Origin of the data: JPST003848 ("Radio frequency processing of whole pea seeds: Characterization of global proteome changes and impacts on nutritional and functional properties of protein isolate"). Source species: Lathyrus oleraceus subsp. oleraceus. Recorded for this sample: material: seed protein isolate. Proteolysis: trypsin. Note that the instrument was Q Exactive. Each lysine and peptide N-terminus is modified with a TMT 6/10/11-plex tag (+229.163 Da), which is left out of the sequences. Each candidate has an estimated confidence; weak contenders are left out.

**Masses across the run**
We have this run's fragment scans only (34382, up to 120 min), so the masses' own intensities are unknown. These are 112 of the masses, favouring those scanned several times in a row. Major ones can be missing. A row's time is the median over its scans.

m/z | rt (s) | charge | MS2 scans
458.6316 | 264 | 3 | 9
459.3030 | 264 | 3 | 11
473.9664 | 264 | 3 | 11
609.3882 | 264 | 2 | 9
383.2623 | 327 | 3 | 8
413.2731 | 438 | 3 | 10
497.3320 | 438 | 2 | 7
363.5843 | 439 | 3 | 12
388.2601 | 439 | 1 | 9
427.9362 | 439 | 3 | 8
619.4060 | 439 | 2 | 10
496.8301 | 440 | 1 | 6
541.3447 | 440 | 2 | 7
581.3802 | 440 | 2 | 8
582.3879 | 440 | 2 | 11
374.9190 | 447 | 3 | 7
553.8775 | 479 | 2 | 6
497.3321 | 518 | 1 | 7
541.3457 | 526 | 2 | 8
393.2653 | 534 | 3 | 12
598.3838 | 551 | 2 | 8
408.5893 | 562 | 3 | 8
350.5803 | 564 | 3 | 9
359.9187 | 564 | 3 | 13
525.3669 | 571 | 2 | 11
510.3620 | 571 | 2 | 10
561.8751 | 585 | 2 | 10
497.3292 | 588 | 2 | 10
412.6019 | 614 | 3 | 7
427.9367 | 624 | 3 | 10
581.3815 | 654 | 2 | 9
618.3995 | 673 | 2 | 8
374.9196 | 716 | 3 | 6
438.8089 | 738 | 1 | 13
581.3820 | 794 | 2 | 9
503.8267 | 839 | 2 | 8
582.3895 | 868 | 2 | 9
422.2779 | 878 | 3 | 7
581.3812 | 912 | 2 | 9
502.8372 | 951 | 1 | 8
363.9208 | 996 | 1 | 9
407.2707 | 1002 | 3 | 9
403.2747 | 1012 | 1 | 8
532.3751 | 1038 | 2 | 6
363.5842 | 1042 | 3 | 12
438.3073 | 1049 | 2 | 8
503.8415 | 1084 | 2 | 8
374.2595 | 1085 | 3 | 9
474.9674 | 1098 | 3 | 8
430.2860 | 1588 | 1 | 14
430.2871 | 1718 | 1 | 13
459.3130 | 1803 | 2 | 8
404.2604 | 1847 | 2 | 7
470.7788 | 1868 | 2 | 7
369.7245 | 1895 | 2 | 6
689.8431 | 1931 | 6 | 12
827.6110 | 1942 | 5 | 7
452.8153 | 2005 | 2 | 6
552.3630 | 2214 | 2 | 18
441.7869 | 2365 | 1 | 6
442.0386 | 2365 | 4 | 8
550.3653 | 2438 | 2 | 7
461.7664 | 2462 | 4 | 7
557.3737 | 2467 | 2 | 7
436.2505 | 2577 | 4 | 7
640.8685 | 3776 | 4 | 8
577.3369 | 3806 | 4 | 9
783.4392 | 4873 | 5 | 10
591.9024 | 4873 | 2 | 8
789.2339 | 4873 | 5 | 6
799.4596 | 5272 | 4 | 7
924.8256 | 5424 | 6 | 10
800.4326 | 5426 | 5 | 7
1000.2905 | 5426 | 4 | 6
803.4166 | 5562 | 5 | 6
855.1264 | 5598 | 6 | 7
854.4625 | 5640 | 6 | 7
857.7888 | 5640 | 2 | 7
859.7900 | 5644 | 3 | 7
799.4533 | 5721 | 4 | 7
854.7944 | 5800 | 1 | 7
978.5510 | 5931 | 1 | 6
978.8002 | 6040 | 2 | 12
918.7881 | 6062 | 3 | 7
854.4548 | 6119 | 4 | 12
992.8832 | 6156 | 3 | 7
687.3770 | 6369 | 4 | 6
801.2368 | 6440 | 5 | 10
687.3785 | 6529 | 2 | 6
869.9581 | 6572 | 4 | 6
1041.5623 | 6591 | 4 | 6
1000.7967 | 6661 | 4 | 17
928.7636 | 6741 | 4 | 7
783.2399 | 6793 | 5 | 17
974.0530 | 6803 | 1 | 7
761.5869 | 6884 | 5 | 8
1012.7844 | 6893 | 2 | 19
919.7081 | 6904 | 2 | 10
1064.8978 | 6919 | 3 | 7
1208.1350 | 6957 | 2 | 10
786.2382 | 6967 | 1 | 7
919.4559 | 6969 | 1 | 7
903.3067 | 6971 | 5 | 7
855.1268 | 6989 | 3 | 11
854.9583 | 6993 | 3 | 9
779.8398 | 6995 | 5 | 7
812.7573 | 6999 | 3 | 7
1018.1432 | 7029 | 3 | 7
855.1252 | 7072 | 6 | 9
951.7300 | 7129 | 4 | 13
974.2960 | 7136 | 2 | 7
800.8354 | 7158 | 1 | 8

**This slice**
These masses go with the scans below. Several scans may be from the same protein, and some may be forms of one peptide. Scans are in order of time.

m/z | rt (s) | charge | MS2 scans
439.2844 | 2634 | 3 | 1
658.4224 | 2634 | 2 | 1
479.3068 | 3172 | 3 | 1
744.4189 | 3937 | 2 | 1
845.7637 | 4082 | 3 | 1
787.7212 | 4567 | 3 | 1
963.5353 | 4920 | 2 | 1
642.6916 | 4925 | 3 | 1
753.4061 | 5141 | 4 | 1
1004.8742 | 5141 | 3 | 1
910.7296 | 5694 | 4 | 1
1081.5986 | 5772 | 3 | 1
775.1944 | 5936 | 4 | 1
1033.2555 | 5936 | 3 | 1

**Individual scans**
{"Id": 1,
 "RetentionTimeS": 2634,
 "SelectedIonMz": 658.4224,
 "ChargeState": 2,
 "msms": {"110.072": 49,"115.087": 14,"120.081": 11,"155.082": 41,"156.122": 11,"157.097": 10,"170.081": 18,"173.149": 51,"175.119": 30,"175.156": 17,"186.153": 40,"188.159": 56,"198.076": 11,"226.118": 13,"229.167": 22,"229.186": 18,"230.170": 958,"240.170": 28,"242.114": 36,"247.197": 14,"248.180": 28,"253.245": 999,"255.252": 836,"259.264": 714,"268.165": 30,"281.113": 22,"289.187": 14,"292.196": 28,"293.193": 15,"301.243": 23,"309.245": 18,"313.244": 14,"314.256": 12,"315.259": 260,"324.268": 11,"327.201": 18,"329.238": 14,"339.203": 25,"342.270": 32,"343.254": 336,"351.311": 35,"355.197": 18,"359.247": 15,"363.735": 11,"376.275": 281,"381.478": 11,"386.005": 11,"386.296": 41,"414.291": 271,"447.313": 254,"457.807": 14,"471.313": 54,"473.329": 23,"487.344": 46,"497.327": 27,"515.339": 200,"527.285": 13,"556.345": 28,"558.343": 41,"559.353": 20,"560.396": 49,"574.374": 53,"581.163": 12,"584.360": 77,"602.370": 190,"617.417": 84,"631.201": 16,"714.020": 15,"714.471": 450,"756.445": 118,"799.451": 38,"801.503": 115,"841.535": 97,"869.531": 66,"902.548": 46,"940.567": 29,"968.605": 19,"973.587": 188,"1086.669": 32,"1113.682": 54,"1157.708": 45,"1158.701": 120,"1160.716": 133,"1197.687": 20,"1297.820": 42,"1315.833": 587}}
Matched peaks:
376.275  y1 +K
447.313  y2 +A
560.396  y3 +I
617.417  y4 +G
714.471  y5 +P
801.503  y6 +S
902.548  y7 +T
973.587  y8 +A
343.254  b1 +I
414.291  b2 +A
515.339  b3 +T
602.370  b4 +S
756.445  b6 +PG
869.531  b7 +I
940.567  b8 +A
359.247  y1-NH3
497.327  b3-H2O
584.360  b4-H2O
315.259  a1
386.296  a2
487.344  a3
574.374  a4
841.535  a7
1315.833  prec
242.114  int. SPG
268.165  int. PGI
339.203  int. PGIA
355.197  int. SPGI
230.170  tag ion
Candidate: IATSPGIAK [0.99]

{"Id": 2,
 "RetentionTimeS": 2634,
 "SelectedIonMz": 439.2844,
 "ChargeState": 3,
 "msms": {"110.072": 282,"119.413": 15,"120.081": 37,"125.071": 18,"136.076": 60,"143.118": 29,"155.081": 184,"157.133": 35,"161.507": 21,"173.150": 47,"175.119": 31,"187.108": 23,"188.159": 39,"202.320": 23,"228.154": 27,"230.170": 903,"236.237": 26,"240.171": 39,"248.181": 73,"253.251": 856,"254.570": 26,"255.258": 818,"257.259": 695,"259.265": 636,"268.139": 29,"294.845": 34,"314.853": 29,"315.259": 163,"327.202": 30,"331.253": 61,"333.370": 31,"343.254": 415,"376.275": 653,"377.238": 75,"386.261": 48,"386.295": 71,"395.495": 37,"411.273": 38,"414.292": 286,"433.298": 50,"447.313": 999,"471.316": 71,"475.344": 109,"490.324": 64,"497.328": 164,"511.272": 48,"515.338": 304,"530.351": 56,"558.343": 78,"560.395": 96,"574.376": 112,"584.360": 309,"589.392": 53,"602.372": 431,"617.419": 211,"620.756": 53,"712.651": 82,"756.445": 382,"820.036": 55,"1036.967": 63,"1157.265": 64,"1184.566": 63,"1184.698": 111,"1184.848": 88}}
Same neutral mass as scan 1, in a different charge state and at about the same time. Shared peaks include scan 1's b2, b3, b4, b6, y1, y2, y3 and y4.
Matched peaks:
376.275  y1 +K
447.313  y2 +A
560.395  y3 +I
617.419  y4 +G
343.254  b1 +I
414.292  b2 +A
515.338  b3 +T
602.372  b4 +S
756.445  b6 +PG
497.328  b3-H2O
584.360  b4-H2O
315.259  a1
386.295  a2
574.376  a4
155.081  int. PG
230.170  tag ion
Candidate: IATSPGIAK [0.99]

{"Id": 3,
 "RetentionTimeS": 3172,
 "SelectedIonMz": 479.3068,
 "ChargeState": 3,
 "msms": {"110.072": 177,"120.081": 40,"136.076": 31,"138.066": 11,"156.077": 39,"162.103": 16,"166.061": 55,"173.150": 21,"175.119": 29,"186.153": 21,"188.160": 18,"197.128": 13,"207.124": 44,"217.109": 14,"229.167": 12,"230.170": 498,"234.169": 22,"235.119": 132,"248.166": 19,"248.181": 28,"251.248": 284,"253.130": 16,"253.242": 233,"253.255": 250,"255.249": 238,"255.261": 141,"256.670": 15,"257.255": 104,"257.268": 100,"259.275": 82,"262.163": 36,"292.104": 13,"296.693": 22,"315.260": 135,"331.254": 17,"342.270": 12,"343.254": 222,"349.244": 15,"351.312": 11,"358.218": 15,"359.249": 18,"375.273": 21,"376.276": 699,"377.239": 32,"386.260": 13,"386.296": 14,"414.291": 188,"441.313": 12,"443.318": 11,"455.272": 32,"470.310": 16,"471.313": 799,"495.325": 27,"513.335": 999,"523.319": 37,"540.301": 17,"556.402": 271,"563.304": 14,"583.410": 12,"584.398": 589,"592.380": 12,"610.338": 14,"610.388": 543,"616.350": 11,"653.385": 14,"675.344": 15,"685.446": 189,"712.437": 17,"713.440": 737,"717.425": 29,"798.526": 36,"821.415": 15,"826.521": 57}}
Matched peaks:
376.276  y1 +K
513.335  y2 +H
610.388  y3 +P
343.254  b1 +I
414.291  b2 +A
471.313  b3 +G
584.398  b4 +I
713.440  b5 +E
826.521  b6 +L
359.249  y1-NH3
495.325  y2-H2O
592.380  y3-H2O
315.260  a1
386.296  a2
443.318  a3
556.402  a4
685.446  a5
798.526  a6
207.124  int. PH-CO
235.119  int. PH
110.072  imm H
230.170  tag ion
Candidate: IAGIELPHK [0.99]

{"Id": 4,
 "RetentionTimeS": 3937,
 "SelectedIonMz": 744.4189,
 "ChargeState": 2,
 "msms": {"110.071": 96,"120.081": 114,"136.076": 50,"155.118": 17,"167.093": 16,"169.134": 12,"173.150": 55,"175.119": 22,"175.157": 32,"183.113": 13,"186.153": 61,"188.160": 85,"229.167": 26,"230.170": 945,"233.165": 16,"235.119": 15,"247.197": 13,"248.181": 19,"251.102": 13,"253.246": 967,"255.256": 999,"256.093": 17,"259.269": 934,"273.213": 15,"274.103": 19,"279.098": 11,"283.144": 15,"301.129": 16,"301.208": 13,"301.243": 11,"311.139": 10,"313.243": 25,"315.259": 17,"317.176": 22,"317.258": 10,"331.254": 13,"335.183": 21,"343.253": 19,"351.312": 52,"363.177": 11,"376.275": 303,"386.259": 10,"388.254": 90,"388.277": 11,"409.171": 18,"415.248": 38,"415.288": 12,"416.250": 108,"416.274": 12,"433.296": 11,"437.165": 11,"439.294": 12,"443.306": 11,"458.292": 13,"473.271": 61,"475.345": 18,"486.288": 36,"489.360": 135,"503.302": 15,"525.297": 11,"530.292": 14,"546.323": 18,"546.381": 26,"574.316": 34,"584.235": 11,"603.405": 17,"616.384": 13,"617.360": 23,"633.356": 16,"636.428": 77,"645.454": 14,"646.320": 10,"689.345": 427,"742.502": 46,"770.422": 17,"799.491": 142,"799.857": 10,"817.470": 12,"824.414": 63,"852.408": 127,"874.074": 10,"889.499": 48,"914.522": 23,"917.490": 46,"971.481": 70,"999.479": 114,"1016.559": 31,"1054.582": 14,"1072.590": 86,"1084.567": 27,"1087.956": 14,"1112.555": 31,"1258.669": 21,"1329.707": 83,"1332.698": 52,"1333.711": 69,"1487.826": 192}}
Matched peaks:
376.275  y1 +K
489.360  y2 +L
636.428  y3 +F
799.491  y4 +Y
914.522  y5 +D
1072.590  y7 +GT
416.250  b1 +W
473.271  b2 +G
574.316  b3 +T
689.345  b4 +D
852.408  b5 +Y
999.479  b6 +F
1112.555  b7 +L
1054.582  y7-H2O
388.254  a1
546.323  a3
824.414  a5
971.481  a6
1084.567  a7
1487.826  prec
256.093  int. GTD-H2O
274.103  int. GTD
437.165  int. GTDY
120.081  imm F
136.076  imm Y
230.170  tag ion
Candidate: WGTDYFLK [0.98]

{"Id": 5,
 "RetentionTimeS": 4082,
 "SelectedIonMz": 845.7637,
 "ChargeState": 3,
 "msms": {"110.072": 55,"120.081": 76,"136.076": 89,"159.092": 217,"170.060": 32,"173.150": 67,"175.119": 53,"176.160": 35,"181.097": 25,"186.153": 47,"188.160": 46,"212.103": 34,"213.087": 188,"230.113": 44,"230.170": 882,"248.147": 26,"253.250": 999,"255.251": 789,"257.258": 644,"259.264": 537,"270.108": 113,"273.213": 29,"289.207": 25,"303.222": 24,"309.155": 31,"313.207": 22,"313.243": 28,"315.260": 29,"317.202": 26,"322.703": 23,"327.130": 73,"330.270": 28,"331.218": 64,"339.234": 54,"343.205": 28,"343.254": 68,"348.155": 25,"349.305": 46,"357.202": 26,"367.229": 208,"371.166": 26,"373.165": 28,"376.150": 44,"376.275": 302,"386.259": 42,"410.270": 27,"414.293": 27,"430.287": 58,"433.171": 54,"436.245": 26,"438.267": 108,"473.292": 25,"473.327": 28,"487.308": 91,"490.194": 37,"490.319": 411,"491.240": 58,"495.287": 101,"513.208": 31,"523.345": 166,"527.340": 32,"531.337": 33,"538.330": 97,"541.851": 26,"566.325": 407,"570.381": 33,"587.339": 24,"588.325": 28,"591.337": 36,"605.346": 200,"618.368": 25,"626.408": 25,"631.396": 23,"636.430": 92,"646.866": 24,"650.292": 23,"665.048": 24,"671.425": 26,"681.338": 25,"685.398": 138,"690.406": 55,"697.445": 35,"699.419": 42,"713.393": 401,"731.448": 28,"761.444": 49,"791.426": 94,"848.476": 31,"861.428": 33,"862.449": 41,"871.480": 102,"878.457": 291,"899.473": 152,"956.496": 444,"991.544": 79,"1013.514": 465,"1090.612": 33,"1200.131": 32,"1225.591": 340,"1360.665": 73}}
Matched peaks:
376.275  y1 +K
490.319  y2 +N
605.346  y3 +D
791.426  y4 +W
878.457  y5 +S
991.544  y6 +L
1090.612  y7 +V
367.229  b1 +H
438.267  b2 +A
495.287  b3 +G
248.147  b3(2+)
566.325  b4 +A
713.393  b5 +F
357.202  b5(2+)
899.473  b6 +W
956.496  b7 +G
1013.514  b8 +G
1225.591  b10 +PD
473.292  y2-NH3
587.339  y3-H2O
861.428  y5-NH3
339.234  a1
410.270  a2
538.330  a4
685.398  a5
871.480  a6
212.103  int. GGP
213.087  int. PD
270.108  int. GPD
327.130  int. GGPD
376.150  int. PDY
433.171  int. GPDY
110.072  imm H
120.081  imm F
136.076  imm Y
159.092  imm W
230.170  tag ion
Candidate: HAGAFWGGPDYGVLSWDNK [0.99]

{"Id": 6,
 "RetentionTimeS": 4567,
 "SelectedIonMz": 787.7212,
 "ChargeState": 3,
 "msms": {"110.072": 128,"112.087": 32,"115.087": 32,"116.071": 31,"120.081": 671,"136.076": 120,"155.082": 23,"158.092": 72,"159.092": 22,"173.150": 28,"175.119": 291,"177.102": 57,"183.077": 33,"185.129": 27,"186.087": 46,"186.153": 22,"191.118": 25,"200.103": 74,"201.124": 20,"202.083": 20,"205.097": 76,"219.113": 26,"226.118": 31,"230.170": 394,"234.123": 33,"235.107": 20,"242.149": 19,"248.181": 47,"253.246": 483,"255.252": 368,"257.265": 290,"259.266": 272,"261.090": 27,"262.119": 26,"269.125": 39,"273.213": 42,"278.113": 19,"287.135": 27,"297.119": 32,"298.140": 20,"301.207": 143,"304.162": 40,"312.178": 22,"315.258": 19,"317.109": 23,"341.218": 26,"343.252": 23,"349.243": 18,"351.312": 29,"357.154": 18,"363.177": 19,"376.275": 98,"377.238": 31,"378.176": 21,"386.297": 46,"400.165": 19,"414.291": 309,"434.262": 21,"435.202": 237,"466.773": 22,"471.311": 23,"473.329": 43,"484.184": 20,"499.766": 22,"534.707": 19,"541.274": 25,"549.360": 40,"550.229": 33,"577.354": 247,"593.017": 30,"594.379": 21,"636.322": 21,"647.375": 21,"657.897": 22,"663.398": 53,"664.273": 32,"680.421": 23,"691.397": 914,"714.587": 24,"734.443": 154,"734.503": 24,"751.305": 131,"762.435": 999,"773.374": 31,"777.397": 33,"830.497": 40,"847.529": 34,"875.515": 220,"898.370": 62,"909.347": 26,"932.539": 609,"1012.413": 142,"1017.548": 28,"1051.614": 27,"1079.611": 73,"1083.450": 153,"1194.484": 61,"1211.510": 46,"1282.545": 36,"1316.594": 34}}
Matched peaks:
175.119  y1 +R
304.162  y2 +E
435.202  y3 +M
550.229  y4 +D
664.273  y5 +N
751.305  y6 +S
898.370  y7 +F
1012.413  y8 +N
1083.450  y9 +A
1211.510  y10 +Q
1282.545  y11 +A
301.207  b1 +A
414.291  b2 +L
577.354  b3 +Y
691.397  b4 +N
762.435  b5 +A
875.515  b6 +L
932.539  b7 +G
1079.611  b8 +F
158.092  y1-NH3
287.135  y2-NH3
1194.484  y10-NH3
273.213  a1
386.297  a2
549.360  a3
663.398  a4
734.443  a5
847.529  a6
1051.614  a8
177.102  int. GF-CO
185.129  int. AL
186.087  int. NA
191.118  int. FA-CO
200.103  int. AQ
202.083  int. SN
205.097  int. GF
219.113  int. FA
234.123  int. NF-CO
235.107  int. FS
242.149  int. ALG
261.090  int. ME
262.119  int. NF
278.113  int. YN
317.109  int. SND
112.087  imm R-NH3
120.081  imm F
136.076  imm Y
230.170  tag ion
Candidate: ALYNALGFAQANFSNDMER [0.99]

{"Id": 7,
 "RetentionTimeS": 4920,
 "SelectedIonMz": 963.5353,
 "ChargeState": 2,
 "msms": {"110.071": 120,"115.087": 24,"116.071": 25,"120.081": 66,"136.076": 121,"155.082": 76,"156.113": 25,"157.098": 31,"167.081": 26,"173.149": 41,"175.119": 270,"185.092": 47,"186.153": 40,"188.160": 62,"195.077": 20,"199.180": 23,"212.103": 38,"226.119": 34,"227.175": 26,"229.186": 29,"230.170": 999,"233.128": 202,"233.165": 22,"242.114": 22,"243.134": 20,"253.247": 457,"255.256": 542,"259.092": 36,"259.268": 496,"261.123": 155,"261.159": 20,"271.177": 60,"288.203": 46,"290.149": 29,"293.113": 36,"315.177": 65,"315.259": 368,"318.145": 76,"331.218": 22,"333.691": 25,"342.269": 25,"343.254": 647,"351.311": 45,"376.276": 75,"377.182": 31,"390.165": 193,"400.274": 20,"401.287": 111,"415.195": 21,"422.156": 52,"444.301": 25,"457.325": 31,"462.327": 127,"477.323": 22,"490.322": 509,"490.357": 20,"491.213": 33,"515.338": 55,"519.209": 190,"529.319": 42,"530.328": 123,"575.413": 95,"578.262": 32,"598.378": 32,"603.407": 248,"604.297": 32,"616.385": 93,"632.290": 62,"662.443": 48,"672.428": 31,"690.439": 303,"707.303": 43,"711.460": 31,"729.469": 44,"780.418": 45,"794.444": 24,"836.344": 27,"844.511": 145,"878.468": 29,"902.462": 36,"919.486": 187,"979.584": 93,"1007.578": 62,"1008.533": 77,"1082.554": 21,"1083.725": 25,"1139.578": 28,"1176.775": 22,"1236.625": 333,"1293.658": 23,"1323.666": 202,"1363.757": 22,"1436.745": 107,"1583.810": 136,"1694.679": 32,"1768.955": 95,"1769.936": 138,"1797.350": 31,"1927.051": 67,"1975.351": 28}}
Matched peaks:
175.119  y1 +R
288.203  y2 +L
401.287  y3 +I
530.328  y4 +E
919.486  y7 +PYE
1082.554  y8 +Y
1139.578  y9 +G
1236.625  y10 +P
1323.666  y11 +S
1436.745  y12 +L
1583.810  y13 +F
343.254  b1 +L
490.322  b2 +F
603.407  b3 +L
690.439  b4 +S
844.511  b6 +PG
1007.578  b7 +Y
271.177  y2-NH3
902.462  y7-NH3
672.428  b4-H2O
315.259  a1
462.327  a2
575.413  a3
662.443  a4
979.584  a7
155.082  int. PG
157.098  int. SP-CO
167.081  int. SP-H2O
185.092  int. SP
199.180  int. IL-CO
227.175  int. IL
233.128  int. YP-CO
233.165  int. FL-CO
242.114  int. SPG
243.134  int. EI
259.092  int. EE
261.123  int. YP
261.159  int. FL
293.113  int. YE
318.145  int. PGY
390.165  int. PYE
415.195  int. PGYP
422.156  int. YEE
519.209  int. PYEE
578.262  int. PGYPY
632.290  int. PYEEI
707.303  int. PGYPYE
120.081  imm F
136.076  imm Y
230.170  tag ion
Candidate: LFLSPGYPYEEILR [0.99]

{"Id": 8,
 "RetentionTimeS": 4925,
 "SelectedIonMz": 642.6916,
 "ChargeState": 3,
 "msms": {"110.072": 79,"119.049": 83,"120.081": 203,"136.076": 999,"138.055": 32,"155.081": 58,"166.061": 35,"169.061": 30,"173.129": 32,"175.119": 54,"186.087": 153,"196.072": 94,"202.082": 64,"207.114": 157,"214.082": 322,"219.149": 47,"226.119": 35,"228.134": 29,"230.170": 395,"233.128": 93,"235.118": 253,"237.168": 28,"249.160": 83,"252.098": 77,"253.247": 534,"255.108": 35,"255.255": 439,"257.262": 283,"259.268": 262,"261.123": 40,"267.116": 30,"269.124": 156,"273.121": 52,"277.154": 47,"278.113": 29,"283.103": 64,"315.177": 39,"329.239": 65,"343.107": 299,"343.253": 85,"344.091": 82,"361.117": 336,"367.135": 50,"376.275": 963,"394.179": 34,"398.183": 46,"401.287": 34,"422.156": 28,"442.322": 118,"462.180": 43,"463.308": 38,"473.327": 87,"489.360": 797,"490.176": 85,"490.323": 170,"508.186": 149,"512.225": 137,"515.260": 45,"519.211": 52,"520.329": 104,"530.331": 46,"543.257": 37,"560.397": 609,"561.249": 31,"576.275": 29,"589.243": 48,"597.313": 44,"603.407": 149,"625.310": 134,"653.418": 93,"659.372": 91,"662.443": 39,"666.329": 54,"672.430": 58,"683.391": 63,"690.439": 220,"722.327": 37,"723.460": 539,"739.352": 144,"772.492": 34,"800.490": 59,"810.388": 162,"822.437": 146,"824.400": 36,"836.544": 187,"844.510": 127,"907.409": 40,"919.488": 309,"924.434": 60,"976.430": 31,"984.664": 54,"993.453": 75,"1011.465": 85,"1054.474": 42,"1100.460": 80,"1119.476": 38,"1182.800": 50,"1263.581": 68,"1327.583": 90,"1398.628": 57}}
The same neutral mass as scan 7, in a different charge state and at about the same time. Shared peaks include that scan's b2, b3, b4, b6, y1, y3, y4 and y7.
Matched peaks:
175.119  y1 +R
401.287  y3 +IL
530.331  y4 +E
659.372  y5 +E
822.437  y6 +Y
919.488  y7 +P
343.253  b1 +L
490.323  b2 +F
603.407  b3 +L
690.439  b4 +S
844.510  b6 +PG
672.430  b4-H2O
662.443  a4
120.081  imm F
136.076  imm Y
230.170  tag ion
Candidate: LFLSPGYPYEEILR [0.99]

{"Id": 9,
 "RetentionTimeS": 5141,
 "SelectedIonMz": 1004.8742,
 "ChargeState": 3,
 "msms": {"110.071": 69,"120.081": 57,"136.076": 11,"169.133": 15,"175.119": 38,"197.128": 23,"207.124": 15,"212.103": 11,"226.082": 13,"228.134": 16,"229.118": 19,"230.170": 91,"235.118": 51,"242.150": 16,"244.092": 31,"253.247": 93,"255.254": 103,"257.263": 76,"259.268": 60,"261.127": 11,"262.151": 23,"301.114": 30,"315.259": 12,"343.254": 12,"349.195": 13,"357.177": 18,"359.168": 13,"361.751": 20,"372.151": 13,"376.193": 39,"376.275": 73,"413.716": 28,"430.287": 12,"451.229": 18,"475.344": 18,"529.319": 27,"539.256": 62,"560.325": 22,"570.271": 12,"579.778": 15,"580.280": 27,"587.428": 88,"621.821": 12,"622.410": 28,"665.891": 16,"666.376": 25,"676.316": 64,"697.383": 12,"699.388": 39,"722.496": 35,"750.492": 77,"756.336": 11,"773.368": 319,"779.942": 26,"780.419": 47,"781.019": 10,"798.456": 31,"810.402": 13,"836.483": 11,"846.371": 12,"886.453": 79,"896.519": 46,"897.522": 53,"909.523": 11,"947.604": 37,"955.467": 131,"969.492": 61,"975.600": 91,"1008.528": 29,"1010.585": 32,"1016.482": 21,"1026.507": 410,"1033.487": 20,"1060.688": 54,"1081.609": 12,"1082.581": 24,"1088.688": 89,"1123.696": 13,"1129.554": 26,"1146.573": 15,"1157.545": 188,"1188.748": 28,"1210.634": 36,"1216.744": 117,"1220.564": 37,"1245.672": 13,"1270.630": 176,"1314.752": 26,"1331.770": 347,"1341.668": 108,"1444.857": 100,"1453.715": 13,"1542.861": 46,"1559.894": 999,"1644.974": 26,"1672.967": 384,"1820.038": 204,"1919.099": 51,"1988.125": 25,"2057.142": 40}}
Matched peaks:
376.275  y1 +K
475.344  y2 +V
622.410  y3 +F
909.523  y6 +GTE
1081.609  y8 +AT
560.325  b4
697.383  b5 +H
349.195  b5(2+)
413.716  b6(2+) +E
955.467  b7 +E
1026.507  b8 +A
1157.545  b9 +M
1270.630  b10 +L
1341.668  b11 +A
570.271  b9-H2O(2+)
1129.554  a9
242.150  int. AIG
110.071  imm H
120.081  imm F
136.076  imm Y
230.170  tag ion
Candidate: SATAHEEAMLAIGALAYATGTEFVK picked at isotope +2 [0.99]

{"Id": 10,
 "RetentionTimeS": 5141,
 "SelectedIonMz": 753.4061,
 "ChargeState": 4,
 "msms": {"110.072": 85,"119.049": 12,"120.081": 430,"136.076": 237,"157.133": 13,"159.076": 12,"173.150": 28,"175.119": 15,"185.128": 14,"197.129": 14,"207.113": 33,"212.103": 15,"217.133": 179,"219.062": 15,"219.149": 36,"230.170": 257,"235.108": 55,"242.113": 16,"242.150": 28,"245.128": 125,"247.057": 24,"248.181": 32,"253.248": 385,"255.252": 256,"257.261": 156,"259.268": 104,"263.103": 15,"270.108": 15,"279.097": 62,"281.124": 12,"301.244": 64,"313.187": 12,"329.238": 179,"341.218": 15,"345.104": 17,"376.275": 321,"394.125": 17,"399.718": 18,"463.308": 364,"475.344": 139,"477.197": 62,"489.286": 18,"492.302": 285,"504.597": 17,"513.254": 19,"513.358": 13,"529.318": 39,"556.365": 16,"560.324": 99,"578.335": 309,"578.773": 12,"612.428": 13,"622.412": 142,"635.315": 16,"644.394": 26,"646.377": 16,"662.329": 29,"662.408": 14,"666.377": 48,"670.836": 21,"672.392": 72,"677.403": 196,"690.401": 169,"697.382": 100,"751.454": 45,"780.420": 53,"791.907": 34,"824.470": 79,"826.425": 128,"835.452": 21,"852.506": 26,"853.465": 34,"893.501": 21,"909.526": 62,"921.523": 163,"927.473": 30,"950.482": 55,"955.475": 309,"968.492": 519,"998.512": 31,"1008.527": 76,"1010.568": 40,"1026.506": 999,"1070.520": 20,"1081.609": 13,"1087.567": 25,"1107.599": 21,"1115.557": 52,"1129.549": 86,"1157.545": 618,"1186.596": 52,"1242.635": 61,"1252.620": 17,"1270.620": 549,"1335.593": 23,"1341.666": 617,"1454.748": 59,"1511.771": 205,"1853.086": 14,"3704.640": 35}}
Matched peaks:
376.275  y1 +K
475.344  y2 +V
622.412  y3 +F
751.454  y4 +E
852.506  y5 +T
909.526  y6 +G
1010.568  y7 +T
1081.609  y8 +A
489.286  b3 +SAT
560.324  b4 +A
697.382  b5 +H
826.425  b6 +E
955.475  b7 +E
1026.506  b8 +A
1157.545  b9 +M
1270.620  b10 +L
1341.666  b11 +A
1454.748  b12 +I
1511.771  b13 +G
791.907  b14(2+) +A
1252.620  b10-H2O
662.329  b11-H2O(2+)
927.473  a7
998.512  a8
1129.549  a9
1242.635  a10
157.133  int. LA-CO
159.076  int. TG
185.128  int. LA
207.113  int. AY-CO
235.108  int. AY
242.150  int. AIG
313.187  int. AIGA
110.072  imm H
120.081  imm F
136.076  imm Y
230.170  tag ion
Candidate: SATAHEEAMLAIGALAYATGTEFVK [0.99]

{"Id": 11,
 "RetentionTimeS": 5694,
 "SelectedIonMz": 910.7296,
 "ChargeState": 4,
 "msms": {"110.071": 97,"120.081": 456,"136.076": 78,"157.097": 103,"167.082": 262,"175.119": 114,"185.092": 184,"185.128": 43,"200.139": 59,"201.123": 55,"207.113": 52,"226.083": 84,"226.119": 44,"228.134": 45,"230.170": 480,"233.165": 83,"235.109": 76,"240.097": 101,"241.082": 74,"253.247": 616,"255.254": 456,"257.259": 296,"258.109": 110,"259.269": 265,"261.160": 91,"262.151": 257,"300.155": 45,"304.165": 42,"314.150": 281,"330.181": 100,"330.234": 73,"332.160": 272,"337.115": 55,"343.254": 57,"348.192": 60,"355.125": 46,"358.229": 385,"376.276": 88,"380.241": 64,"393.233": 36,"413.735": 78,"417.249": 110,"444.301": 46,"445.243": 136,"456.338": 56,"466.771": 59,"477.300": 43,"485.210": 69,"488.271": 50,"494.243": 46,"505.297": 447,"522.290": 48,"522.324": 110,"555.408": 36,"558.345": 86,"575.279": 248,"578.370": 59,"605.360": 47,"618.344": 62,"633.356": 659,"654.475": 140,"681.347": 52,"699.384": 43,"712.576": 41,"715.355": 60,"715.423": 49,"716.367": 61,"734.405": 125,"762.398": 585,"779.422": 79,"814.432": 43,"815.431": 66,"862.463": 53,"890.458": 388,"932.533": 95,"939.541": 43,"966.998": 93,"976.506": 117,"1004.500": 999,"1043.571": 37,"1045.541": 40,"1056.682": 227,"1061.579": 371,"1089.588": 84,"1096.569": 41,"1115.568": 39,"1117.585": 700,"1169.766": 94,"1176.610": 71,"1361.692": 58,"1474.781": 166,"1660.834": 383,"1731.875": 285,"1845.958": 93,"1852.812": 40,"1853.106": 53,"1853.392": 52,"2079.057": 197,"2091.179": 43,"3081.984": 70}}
Matched peaks:
175.119  y1 +R
262.151  y2 +S
575.279  y5 +PSE
932.533  y6 +K
466.771  y6(2+)
1061.579  y7 +E
1176.610  y8 +D
1361.692  y10 +AN
681.347  y10(2+)
1474.781  y11 +L
1660.834  y13 +GE
1731.875  y14 +A
2079.057  y17 +FSL
1096.569  y18(2+) +L
358.229  b1 +Q
505.297  b2 +F
633.356  b3 +Q
762.398  b4 +E
890.458  b5 +Q
1004.500  b6 +N
1117.585  b7 +L
1043.571  y7-H2O
522.290  y7-H2O(2+)
488.271  b2-NH3
330.234  a1
477.300  a2
605.360  a3
734.405  a4
862.463  a5
976.506  a6
1089.588  a7
157.097  int. PS-CO
167.082  int. PS-H2O
185.092  int. PS
185.128  int. LA
200.139  int. NL-CO
201.123  int. SL
207.113  int. SF-CO
228.134  int. NL
233.165  int. FL-CO
235.109  int. SF
240.097  int. QE-H2O
258.109  int. QE
261.160  int. FL
300.155  int. GEL
314.150  int. PSF-H2O
330.181  int. SFL-H2O
332.160  int. PSF
348.192  int. SFL
445.243  int. LPSF
699.384  int. DEKP
120.081  imm F
230.170  tag ion
Candidate: QFQEQNLPSFLFSLAGELANDEKPSESR [0.90]

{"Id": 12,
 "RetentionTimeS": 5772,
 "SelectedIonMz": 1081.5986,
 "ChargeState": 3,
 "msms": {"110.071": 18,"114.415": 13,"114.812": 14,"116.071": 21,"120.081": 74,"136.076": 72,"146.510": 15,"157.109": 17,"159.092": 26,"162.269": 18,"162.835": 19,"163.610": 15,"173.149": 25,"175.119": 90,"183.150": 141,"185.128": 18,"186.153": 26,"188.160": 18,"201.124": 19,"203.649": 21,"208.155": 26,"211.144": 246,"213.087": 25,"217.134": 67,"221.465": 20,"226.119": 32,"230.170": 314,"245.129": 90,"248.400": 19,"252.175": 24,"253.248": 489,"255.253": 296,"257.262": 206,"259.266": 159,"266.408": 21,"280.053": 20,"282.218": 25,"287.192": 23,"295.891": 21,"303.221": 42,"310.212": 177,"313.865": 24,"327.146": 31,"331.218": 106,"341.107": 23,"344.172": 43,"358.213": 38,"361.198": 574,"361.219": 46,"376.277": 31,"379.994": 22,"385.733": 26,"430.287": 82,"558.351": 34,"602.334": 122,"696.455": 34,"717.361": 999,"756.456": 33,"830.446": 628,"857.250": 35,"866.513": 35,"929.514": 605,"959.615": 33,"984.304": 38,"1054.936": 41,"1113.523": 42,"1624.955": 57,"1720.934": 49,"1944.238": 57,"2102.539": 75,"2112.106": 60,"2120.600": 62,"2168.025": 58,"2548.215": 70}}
Matched peaks:
175.119  y1 +R
361.198  y2 +W
331.218  b1 +T
430.287  b2 +V
602.334  b4 +GD
717.361  b5 +D
830.446  b6 +I
929.514  b7 +V
157.109  y1-H2O
344.172  y2-NH3
303.221  a1
183.150  int. PL-CO
211.144  int. PL
213.087  int. PD
217.134  int. PF-CO
245.129  int. PF
310.212  int. IVP
358.213  int. PFI
120.081  imm F
159.092  imm W
230.170  tag ion
Candidate: TVGDDIVPLVMPFIEENITKPDWR [0.90]

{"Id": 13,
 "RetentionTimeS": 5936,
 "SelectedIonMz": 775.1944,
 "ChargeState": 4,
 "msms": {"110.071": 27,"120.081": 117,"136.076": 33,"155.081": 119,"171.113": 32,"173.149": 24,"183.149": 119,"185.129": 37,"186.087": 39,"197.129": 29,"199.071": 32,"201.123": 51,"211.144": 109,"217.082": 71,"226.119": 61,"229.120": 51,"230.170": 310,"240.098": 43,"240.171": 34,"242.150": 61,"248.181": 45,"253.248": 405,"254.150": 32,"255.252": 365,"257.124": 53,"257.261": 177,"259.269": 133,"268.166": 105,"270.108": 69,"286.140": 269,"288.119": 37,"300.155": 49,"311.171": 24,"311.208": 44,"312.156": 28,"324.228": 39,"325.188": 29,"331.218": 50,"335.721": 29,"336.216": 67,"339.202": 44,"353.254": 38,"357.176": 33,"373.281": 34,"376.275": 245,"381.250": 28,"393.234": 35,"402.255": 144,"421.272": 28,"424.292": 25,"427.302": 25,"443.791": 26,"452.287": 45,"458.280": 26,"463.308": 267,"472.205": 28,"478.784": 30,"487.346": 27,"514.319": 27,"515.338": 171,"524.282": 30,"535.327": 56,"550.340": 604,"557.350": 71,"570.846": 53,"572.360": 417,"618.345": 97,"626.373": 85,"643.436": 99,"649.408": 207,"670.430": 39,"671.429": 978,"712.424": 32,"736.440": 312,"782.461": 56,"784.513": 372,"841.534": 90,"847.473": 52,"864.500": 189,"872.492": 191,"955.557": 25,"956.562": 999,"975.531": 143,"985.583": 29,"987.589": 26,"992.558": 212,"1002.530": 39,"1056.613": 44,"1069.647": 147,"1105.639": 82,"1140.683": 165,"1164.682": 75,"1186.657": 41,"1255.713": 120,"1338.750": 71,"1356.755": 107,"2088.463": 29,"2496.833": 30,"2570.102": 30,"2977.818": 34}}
Matched peaks:
376.275  y1 +K
463.308  y2 +S
550.340  y3 +S
649.408  y4 +V
736.440  y5 +S
864.500  y6 +Q
992.558  y7 +Q
1105.639  y8 +I
331.218  b1 +T
402.255  b2 +A
515.338  b3 +I
572.360  b4 +G
671.429  b5 +V
784.513  b6 +L
841.534  b7 +G
956.562  b8 +D
1069.647  b9 +L
1140.683  b10 +A
1255.713  b11 +D
1356.755  b12 +T
847.473  y6-NH3
975.531  y7-NH3
1338.750  b12-H2O
487.346  a3
643.436  a5
155.081  int. GP
171.113  int. IG
183.149  int. PL-CO
185.129  int. AI
186.087  int. GGA
199.071  int. DT-H2O
201.123  int. DL-CO
211.144  int. PL
217.082  int. DT
226.119  int. AGP
229.120  int. DL
242.150  int. IQ
257.124  int. QQ
268.166  int. GPL
270.108  int. ADT-H2O
286.140  int. LGD
288.119  int. ADT
300.155  int. DLA
324.228  int. PLI
339.202  int. AGPL
357.176  int. GDLA
381.250  int. GPLI
452.287  int. PLIQ
230.170  tag ion
Candidate: TAIGVLGDLADTLGGAAGPLIQQSVSSK [0.99]

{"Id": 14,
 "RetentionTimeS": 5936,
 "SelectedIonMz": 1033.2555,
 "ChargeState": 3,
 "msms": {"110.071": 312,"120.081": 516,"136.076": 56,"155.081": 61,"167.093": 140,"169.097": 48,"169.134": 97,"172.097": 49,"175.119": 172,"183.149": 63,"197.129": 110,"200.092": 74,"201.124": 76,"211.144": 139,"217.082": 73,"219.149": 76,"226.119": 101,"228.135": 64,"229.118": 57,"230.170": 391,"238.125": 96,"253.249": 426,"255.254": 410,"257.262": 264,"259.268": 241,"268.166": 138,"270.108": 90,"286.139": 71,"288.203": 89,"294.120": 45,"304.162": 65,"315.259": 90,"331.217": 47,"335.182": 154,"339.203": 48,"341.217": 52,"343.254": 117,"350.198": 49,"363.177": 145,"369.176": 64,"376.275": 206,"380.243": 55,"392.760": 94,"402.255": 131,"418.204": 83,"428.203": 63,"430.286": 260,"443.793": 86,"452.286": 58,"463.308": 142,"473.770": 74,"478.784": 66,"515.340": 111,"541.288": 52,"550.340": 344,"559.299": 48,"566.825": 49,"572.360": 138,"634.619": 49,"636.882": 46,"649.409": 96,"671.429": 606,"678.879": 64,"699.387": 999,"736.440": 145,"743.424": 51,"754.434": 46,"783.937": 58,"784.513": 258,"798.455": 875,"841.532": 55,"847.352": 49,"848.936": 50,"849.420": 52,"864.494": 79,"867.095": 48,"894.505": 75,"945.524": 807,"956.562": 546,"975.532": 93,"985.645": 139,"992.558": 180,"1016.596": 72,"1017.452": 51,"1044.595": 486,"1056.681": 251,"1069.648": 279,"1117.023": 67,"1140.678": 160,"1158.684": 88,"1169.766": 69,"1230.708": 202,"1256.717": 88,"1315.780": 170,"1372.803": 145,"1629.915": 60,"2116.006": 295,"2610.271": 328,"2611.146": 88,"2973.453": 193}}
The same neutral mass as scan 13, in a different charge state and at about the same time. Recurring here: scan 13's b10, y1, y2, y3, y4, y5, y6 and y7.
Matched peaks:
376.275  y1 +K
463.308  y2 +S
550.340  y3 +S
649.409  y4 +V
736.440  y5 +S
864.494  y6 +Q
992.558  y7 +Q
1315.780  y10 +PLI
1372.803  y11 +G
331.217  b1 +T
402.255  b2 +A
515.340  b3 +I
572.360  b4 +G
671.429  b5 +V
784.513  b6 +L
841.532  b7 +G
956.562  b8 +D
1069.648  b9 +L
1140.678  b10 +A
975.532  y7-NH3
226.119  int. AGP
228.135  int. LGG
268.166  int. GPL
286.139  int. LGD
339.203  int. AGPL
341.217  int. AIGV
452.286  int. PLIQ
230.170  tag ion
Candidate: TAIGVLGDLADTLGGAAGPLIQQSVSSK [0.99]

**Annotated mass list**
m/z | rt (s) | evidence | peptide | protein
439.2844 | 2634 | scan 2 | IATSPGIAK | Endoglucanase (A0A9D5GZR1)
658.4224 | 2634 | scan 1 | IATSPGIAK | Endoglucanase (A0A9D5GZR1)
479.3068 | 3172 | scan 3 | IAGIELPHK | a variant or close relative of Importin subunit beta-1 (A0A9D4ZUS0)
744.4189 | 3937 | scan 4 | WGTDYFLK | Endoglucanase (A0A9D5GZR1)
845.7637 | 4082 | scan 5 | HAGAFWGGPDYGVLSWDNK | Endoglucanase (A0A9D5GZR1)
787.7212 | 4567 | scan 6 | ALYNALGFAQANFSNDMER | Importin subunit beta-1 (A0A9D4ZUS0)
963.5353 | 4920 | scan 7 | LFLSPGYPYEEILR | Endoglucanase (A0A9D5GZR1)
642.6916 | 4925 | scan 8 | LFLSPGYPYEEILR | Endoglucanase (A0A9D5GZR1)
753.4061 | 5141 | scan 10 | SATAHEEAMLAIGALAYATGTEFVK | Importin subunit beta-1 (A0A9D4ZUS0)
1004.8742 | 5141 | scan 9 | SATAHEEAMLAIGALAYATGTEFVK picked at isotope +2 | Importin subunit beta-1 (A0A9D4ZUS0)
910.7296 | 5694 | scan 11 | QFQEQNLPSFLFSLAGELANDEKPSESR | Importin subunit beta-1 (A0A9D4ZUS0)
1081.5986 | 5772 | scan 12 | TVGDDIVPLVMPFIEENITKPDWR | Importin subunit beta-1 (A0A9D4ZUS0)
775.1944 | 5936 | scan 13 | TAIGVLGDLADTLGGAAGPLIQQSVSSK | Importin subunit beta-1 (A0A9D4ZUS0)
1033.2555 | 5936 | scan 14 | TAIGVLGDLADTLGGAAGPLIQQSVSSK | Importin subunit beta-1 (A0A9D4ZUS0)

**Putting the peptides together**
- Scans 1, 2, 4, 5, 7 and 8: 4 peptides of Endoglucanase (KIW84_014684, A0A9D5GZR1). These scans cover residues 208-215, 352-379 and 392-405 of its 620 residues.
- Scans 3, 6, 9, 10, 11, 12, 13 and 14: 6 peptides of Importin subunit beta-1 (KIW84_070679, A0A9D4ZUS0) or of its close relatives.